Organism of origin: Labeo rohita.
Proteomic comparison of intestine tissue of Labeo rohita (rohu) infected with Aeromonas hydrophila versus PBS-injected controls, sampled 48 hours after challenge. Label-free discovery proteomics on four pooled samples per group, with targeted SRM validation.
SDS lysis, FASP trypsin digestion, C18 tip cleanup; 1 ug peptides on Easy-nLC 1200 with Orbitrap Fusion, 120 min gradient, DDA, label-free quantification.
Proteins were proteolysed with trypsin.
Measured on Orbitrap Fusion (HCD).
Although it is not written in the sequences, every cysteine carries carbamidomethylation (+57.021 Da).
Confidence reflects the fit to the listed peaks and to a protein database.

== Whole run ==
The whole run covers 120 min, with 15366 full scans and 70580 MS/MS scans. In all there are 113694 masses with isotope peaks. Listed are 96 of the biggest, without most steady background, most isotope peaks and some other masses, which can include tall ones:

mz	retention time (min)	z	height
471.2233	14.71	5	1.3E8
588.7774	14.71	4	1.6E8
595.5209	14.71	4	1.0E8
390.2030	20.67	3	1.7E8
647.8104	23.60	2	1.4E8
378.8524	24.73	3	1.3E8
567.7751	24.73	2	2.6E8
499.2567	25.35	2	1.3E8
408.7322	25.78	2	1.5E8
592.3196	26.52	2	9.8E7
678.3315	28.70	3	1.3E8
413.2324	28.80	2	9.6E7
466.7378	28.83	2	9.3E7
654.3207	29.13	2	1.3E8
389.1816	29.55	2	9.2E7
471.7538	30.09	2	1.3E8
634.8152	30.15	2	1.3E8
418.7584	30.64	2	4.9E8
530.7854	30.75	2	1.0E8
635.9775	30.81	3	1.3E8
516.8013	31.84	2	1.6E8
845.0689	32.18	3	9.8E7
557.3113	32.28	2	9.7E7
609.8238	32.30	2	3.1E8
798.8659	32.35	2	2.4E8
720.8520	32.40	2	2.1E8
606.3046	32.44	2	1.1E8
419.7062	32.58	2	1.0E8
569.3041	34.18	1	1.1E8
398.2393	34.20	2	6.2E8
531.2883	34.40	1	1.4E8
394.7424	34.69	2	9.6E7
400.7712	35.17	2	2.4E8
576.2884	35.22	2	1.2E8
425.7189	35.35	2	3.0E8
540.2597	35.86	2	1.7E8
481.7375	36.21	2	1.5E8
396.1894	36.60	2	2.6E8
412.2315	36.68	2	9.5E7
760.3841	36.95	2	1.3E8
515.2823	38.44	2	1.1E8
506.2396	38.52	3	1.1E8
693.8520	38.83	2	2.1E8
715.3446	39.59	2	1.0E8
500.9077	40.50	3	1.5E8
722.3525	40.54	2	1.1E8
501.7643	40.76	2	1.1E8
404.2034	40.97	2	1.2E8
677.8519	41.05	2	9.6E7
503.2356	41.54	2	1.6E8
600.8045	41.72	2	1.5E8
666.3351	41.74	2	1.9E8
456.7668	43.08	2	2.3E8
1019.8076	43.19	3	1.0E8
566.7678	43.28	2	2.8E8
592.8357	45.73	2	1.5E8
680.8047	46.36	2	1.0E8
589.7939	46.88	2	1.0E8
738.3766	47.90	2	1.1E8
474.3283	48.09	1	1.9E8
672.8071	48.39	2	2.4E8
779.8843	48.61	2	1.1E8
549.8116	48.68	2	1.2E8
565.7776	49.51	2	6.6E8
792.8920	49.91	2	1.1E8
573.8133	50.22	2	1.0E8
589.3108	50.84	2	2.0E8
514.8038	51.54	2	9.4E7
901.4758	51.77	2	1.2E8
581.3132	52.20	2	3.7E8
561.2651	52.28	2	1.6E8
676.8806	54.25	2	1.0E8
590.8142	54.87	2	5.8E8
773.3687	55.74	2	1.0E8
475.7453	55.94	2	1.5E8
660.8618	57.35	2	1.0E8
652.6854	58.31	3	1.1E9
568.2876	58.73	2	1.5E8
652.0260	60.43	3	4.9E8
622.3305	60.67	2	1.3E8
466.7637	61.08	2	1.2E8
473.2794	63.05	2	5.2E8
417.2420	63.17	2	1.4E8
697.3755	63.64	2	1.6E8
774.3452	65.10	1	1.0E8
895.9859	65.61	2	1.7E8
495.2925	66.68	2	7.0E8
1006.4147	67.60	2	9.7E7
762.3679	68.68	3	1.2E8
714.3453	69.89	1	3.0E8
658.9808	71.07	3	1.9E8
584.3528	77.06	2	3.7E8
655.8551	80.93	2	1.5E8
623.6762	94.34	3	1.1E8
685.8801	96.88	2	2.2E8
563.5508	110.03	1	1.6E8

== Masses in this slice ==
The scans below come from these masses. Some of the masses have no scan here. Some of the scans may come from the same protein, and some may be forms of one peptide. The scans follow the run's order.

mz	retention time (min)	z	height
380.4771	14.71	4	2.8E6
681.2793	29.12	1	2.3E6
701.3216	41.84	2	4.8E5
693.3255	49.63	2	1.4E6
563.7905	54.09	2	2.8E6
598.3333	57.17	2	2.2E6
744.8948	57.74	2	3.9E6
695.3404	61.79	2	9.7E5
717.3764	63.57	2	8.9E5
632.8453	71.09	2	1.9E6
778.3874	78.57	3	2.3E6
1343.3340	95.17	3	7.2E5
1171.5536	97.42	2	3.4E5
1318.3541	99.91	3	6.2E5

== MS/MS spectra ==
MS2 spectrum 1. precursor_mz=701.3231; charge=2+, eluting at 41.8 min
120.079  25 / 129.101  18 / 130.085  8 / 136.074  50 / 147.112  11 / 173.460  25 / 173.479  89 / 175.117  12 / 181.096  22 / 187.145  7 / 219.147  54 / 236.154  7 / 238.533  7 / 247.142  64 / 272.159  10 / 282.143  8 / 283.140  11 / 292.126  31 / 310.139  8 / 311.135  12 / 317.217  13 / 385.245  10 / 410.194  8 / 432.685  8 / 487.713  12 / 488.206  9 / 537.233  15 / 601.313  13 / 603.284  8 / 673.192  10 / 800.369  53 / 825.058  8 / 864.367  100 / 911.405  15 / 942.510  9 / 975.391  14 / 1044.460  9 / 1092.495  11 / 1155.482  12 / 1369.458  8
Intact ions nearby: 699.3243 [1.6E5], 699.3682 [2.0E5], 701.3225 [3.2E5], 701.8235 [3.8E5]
Marked peaks:
147.112: y1 +K
537.233: y5
864.367: y8 +PTE
432.685: y8 2+
1155.482: y10 +YQ
247.142: b2 +VF
129.101: y1-H2O
130.085: y1-NH3
800.369: y8-CH4SO
975.391: y9-NH3
487.713: y9-H2O 2+
488.206: y9-NH3 2+
219.147: a2
283.140: internal FY-CO
292.126: internal YQ
311.135: internal FY
120.079: imm. F
136.074: imm. Y
Candidate peptides:
1. VFYQPTEGGEM[Oxidation]K (probable, 90%)
Source protein: Collagen alpha-1(XII) chain (ROHU_016329, A0A498NK49)

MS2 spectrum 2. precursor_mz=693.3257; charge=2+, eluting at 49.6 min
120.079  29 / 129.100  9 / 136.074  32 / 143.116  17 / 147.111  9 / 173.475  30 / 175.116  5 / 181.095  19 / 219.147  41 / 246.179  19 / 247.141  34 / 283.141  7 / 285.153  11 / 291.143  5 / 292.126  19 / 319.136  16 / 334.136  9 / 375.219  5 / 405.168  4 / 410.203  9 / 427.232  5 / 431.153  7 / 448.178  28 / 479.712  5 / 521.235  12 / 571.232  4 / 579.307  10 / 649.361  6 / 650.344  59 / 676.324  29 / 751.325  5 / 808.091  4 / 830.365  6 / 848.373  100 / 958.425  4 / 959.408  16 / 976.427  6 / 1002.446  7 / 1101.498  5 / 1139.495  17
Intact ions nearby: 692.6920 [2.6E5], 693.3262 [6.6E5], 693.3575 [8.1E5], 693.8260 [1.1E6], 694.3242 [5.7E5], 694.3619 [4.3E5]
Relative to scan 1, the neutral mass is about 15.99 Da lighter. Shared peaks include scan 1's b2 and y1. Moved by the same mass: scan 1's y5 to 521.235, y8 to 848.373, y10 to 1139.495.
Marked peaks:
147.111: y1 +K
521.235: y5
751.325: y7 +TE
848.373: y8 +P
976.427: y9 +Q
1139.495: y10 +Y
247.141: b2 +VF
410.203: b3 +Y
129.100: y1-H2O
830.365: y8-H2O
958.425: y9-H2O
959.408: y9-NH3
479.712: y9-H2O 2+
219.147: a2
292.126: internal YQ
571.232: internal PTEGGE
120.079: imm. F
136.074: imm. Y
Candidate peptides:
1. VFYQPTEGGEMK (confident, 99%)
Source protein: Collagen alpha-1(XII) chain (ROHU_016329, A0A498NK49)

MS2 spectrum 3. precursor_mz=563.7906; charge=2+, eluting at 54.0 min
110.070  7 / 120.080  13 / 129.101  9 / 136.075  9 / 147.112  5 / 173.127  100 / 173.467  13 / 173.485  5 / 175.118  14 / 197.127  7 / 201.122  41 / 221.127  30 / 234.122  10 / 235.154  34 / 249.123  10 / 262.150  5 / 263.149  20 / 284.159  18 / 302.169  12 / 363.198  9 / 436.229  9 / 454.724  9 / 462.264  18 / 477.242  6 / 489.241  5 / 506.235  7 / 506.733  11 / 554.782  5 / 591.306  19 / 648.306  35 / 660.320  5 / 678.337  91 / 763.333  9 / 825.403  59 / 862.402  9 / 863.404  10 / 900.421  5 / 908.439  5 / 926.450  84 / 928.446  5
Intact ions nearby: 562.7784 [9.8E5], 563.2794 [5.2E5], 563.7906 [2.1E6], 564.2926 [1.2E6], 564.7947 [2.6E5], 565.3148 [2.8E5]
Marked peaks:
175.118: y1 +R
262.150: y2 +S
363.198: y3 +T
462.264: y4 +V
591.306: y5 +E
678.337: y6 +S
825.403: y7 +F
926.450: y8 +T
201.122: b2 +SL
302.169: b3 +T
660.320: y6-H2O
908.439: y8-H2O
454.724: y8-H2O 2+
284.159: b3-H2O
173.127: a2
554.782: prec-H2O 2+
221.127: internal TF-CO
249.123: internal TF
120.080: imm. F
Candidate peptides:
1. SLTFSEVTSR (confident, 99%)
Source protein: Collagen alpha-1(XII) chain (ROHU_016329, A0A498NK49)

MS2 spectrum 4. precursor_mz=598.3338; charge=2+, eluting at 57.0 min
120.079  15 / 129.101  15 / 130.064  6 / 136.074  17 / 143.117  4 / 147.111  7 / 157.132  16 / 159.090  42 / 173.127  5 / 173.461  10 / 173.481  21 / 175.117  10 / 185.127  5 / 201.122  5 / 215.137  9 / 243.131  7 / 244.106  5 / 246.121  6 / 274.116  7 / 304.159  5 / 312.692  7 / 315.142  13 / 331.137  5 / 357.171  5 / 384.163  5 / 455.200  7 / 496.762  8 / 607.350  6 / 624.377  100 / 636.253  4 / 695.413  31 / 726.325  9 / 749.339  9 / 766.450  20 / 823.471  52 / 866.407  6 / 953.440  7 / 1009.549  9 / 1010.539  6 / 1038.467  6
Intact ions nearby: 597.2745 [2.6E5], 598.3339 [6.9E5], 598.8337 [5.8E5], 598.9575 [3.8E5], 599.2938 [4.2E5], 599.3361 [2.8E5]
Marked peaks:
175.117: y1 +R
624.377: y6
312.692: y6 2+
695.413: y7 +A
766.450: y8 +A
823.471: y9 +G
1009.549: y10 +W
607.350: y6-NH3
496.762: y10-NH3 2+
244.106: internal WG
246.121: internal SW-CO
274.116: internal SW
315.142: internal WGA
331.137: internal SWG
159.090: imm. W
Candidate peptides:
1. VSWGAAPGPVVR (confident, 99%)
Source protein: Collagen alpha-1(XII) chain (ROHU_016329, A0A498NK49)

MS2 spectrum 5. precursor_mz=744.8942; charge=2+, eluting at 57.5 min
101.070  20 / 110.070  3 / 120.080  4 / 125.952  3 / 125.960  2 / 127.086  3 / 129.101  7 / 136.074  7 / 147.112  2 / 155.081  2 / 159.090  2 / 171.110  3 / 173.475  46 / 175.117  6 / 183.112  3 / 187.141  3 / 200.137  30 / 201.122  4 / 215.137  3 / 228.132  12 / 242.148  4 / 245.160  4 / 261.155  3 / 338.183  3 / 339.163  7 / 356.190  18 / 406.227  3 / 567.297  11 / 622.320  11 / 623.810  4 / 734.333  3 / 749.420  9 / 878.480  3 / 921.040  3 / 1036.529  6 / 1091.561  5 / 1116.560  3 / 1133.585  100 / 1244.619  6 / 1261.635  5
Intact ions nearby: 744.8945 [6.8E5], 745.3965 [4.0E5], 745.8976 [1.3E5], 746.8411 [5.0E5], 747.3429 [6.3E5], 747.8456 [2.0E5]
Marked peaks:
175.117: y1 +R
749.420: y6
1036.529: y9 +GTE
1133.585: y10 +P
567.297: y10 2+
1261.635: y11 +Q
228.132: b2 +NL
356.190: b3 +Q
1116.560: y10-NH3
1244.619: y11-NH3
622.320: y11-H2O 2+
338.183: b3-H2O
339.163: b3-NH3
200.137: a2
127.086: internal PG-CO
155.081: internal PG
171.110: internal AV
242.148: internal LQ
101.070: imm. Q
136.074: imm. Y
Candidate peptides:
1. NLQPGTEYQLAVR (confident, 99%)
Source protein: Collagen alpha-1(XII) chain (ROHU_016329, A0A498NK49)

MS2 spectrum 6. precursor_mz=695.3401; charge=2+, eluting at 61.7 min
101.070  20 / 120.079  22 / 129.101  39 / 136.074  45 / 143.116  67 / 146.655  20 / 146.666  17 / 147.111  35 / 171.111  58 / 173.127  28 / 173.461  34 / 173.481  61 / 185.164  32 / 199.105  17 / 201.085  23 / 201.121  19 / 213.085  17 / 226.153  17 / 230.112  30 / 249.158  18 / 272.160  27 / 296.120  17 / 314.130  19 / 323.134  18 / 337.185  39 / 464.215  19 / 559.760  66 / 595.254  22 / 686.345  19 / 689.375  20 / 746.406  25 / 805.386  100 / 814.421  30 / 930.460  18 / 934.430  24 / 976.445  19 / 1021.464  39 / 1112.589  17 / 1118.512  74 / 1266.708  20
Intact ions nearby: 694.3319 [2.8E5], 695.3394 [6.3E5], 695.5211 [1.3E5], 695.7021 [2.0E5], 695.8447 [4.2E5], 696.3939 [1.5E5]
Marked peaks:
147.111: y1 +K
464.215: y4 +GME
595.254: y5 +M
805.386: y7 +PI
934.430: y8 +E
1021.464: y9 +S
1118.512: y10 +P
559.760: y10 2+
171.111: b2 +GL
272.160: b3 +T
129.101: y1-H2O
143.116: a2
199.105: internal TP
296.120: internal PSE-H2O
314.130: internal PSE
Candidate peptides:
1. GLTPSEPIMGMEK (confident, 99%)
Source protein: Collagen alpha-1(XII) chain (ROHU_016329, A0A498NK49)

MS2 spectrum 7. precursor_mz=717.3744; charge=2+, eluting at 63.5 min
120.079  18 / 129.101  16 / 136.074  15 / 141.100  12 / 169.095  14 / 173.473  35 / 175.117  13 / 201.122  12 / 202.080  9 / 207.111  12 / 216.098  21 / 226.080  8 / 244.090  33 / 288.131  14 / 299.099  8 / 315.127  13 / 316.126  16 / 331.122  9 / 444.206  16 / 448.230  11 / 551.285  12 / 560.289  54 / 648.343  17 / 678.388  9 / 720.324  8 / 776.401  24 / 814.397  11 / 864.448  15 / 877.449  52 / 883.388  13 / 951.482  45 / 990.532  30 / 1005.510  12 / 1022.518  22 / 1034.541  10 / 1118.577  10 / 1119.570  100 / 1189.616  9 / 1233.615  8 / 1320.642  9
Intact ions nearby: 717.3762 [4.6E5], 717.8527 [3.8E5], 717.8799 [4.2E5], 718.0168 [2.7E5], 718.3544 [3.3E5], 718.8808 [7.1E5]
Marked peaks:
175.117: y1 +R
448.230: y3 +CL
648.343: y5 +SI
776.401: y6 +Q
877.449: y7 +T
990.532: y8 +L
1119.570: y9 +E
560.289: y9 2+
1233.615: y10 +N
1320.642: y11 +S
201.122: b2 +IS
444.206: b4 +NE
551.285: y9-H2O 2+
202.080: internal SN
216.098: internal QS
226.080: internal NE-H2O
244.090: internal NE
331.122: internal SNE
Candidate peptides:
1. ISNELTQSICLR (confident, 99%)
Source protein: Collagen alpha-1(XII) chain (ROHU_016329, A0A498NK49)
Probable second peptide in the scan: WEPASGEVLQYR [z=2] - b2 316.126, y5 678.388, y7 864.448, y8 951.482, y9 1022.518

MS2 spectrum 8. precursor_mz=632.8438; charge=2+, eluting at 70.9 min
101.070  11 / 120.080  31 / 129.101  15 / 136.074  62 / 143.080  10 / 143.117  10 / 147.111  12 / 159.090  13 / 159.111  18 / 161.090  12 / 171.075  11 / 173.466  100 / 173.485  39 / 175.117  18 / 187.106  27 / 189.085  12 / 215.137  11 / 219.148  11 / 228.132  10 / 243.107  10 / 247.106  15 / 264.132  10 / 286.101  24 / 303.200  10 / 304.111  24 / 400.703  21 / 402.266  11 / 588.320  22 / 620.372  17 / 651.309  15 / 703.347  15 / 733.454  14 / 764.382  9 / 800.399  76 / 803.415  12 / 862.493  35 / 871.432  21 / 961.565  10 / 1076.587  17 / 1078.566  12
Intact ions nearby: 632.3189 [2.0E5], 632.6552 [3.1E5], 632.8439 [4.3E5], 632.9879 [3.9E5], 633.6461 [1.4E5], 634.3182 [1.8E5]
Marked peaks:
147.111: y1 +K
303.200: y3 +GV
402.266: y4 +V
620.372: y6 +FA
733.454: y7 +I
862.493: y8 +E
961.565: y9 +V
1076.587: y10 +D
189.085: b2 +ST
304.111: b3 +D
129.101: y1-H2O
171.075: b2-H2O
286.101: b3-H2O
161.090: a2
228.132: internal AVG
120.080: imm. F
Candidate peptides:
1. STDVEIFAVGVK (confident, 99%)
Source protein: Collagen alpha-1(XII) chain (ROHU_016329, A0A498NK49)

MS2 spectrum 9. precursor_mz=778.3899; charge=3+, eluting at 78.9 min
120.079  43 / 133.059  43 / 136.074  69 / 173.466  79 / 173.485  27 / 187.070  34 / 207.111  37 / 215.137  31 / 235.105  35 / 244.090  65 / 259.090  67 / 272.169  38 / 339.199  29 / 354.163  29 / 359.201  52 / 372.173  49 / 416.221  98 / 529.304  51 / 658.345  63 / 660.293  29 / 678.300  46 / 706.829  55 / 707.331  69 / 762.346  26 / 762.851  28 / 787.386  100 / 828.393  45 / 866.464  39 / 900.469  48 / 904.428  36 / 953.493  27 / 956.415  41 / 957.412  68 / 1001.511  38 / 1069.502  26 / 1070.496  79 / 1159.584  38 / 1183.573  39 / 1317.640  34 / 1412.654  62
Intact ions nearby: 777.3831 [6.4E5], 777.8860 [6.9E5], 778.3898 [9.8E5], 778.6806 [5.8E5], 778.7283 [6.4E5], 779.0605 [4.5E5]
Marked peaks:
272.169: y2 +PR
359.201: y3 +S
416.221: y4 +G
529.304: y5 +L
658.345: y6 +E
787.386: y7 +E
900.469: y8 +L
1001.511: y9 +T
1159.584: y11 +GT
1317.640: y13 +GT
235.105: b2 +YA
678.300: b7
660.293: b7-H2O
207.111: a2
187.070: internal GE
215.137: internal TL
259.090: internal EE
339.199: internal PLQ
354.163: internal LEE-H2O
372.173: internal LEE
136.074: imm. Y
Candidate peptides:
1. YASGLGEPLQGTGTTLEELGSPR (confident, 99%)
Source protein: Collagen alpha-1(XII) chain (ROHU_016329, A0A498NK49)

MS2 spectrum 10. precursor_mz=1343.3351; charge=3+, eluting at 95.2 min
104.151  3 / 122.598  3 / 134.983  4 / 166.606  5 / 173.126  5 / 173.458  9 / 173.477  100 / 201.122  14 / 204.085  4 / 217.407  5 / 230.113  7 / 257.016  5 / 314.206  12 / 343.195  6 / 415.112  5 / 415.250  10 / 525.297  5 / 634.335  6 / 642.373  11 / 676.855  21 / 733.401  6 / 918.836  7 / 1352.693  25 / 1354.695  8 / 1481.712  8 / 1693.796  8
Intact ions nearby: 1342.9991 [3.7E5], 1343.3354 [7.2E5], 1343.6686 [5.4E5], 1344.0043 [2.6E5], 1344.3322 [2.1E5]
Marked peaks:
634.335: y6
733.401: y7 +V
1352.693: y13
676.855: y13 2+
1354.695: y26 2+
201.122: b2 +SL
314.206: b3 +I
415.250: b4 +T
642.373: b6 +QV
525.297: b5-H2O
173.126: a2
230.113: internal TQ
343.195: internal ITQ
Candidate peptides:
1. SLITQVCTSVDDQLNSLASGEEVVEPASNLHVTEVASK selected as M+1 (possible, 60%)
Source protein: Collagen alpha-1(XII) chain (ROHU_016329, A0A498NK49), if the peptide is right

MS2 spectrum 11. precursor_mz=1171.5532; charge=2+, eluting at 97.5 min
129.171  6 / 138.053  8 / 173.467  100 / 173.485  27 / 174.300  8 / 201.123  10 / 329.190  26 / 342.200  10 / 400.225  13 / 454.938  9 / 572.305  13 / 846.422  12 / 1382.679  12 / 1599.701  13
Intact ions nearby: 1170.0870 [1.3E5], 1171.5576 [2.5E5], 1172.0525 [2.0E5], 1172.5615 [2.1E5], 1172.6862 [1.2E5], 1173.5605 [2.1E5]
Marked peaks:
329.190: y3 +PGR
400.225: y4 +A
572.305: y6 +TA
1382.679: y13
342.200: b3 +DLI
201.123: a2
Candidate peptides:
1. DLITSDVTDTSFMASWTAAPGR (possible, 60%)
Source protein: Collagen alpha-1(XII) chain (ROHU_016329, A0A498NK49), if the peptide is right

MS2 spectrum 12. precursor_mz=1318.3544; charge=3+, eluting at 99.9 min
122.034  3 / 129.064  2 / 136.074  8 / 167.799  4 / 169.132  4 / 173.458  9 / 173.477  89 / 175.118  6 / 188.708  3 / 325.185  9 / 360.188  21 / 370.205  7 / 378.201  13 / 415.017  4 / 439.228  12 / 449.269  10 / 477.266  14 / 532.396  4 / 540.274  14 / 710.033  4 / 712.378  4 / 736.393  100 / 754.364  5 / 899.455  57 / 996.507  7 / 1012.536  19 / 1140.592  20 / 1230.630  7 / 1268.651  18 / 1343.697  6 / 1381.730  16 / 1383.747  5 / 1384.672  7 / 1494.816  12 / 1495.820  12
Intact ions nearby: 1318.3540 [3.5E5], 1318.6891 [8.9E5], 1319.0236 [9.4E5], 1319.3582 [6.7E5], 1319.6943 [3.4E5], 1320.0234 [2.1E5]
Marked peaks:
175.118: y1 +R
439.228: y3 +TY
540.274: y4 +T
736.393: y6 +PV
899.455: y7 +Y
1012.536: y8 +L
1140.592: y9 +Q
1268.651: y10 +Q
1381.730: y11 +L
1494.816: y12 +I
378.201: b3 +LTY
477.266: b4 +V
1230.630: b12
1343.697: b13 +L
360.188: b3-H2O
449.269: a4
325.185: internal PVQ
370.205: internal LQQ
136.074: imm. Y
1495.820: y12 13C
Candidate peptides:
1. LTYVPVQGDSGLLETATDGPETTIILQQLYPVTTYR (probable, 90%)
Source protein: Collagen alpha-1(XII) chain (ROHU_016329, A0A498NK49)

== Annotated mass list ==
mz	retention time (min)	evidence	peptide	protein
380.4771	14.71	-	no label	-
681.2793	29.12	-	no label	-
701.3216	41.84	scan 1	VFYQPTEGGEM[Oxidation]K	Collagen alpha-1(XII) chain (A0A498NK49)
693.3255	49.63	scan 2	VFYQPTEGGEMK	Collagen alpha-1(XII) chain (A0A498NK49)
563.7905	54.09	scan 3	SLTFSEVTSR	Collagen alpha-1(XII) chain (A0A498NK49)
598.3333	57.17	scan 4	VSWGAAPGPVVR	Collagen alpha-1(XII) chain (A0A498NK49)
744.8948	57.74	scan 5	NLQPGTEYQLAVR	Collagen alpha-1(XII) chain (A0A498NK49)
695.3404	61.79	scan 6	GLTPSEPIMGMEK	Collagen alpha-1(XII) chain (A0A498NK49)
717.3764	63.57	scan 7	ISNELTQSICLR	Collagen alpha-1(XII) chain (A0A498NK49)
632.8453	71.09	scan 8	STDVEIFAVGVK	Collagen alpha-1(XII) chain (A0A498NK49)
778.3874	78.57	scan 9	YASGLGEPLQGTGTTLEELGSPR	Collagen alpha-1(XII) chain (A0A498NK49)
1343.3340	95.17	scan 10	SLITQVCTSVDDQLNSLASGEEVVEPASNLHVTEVASK selected as M+1 (uncertain)	Collagen alpha-1(XII) chain (A0A498NK49), if the peptide is right
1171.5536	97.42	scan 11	DLITSDVTDTSFMASWTAAPGR (uncertain)	Collagen alpha-1(XII) chain (A0A498NK49), if the peptide is right
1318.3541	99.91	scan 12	LTYVPVQGDSGLLETATDGPETTIILQQLYPVTTYR	Collagen alpha-1(XII) chain (A0A498NK49)

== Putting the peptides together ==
- Scans 1, 2, 3, 4, 5, 6, 7, 8, 9 and 12: 9 peptides of Collagen alpha-1(XII) chain (ROHU_016329, A0A498NK49). These scans cover residues 1475-1487, 1632-1643, 1674-1685, 1703-1712, 1809-1820, 1823-1858, 1915-1926, 1941-1953 and 1956-1978 of its 4626 residues. Scans 10 and 11 may belong here too.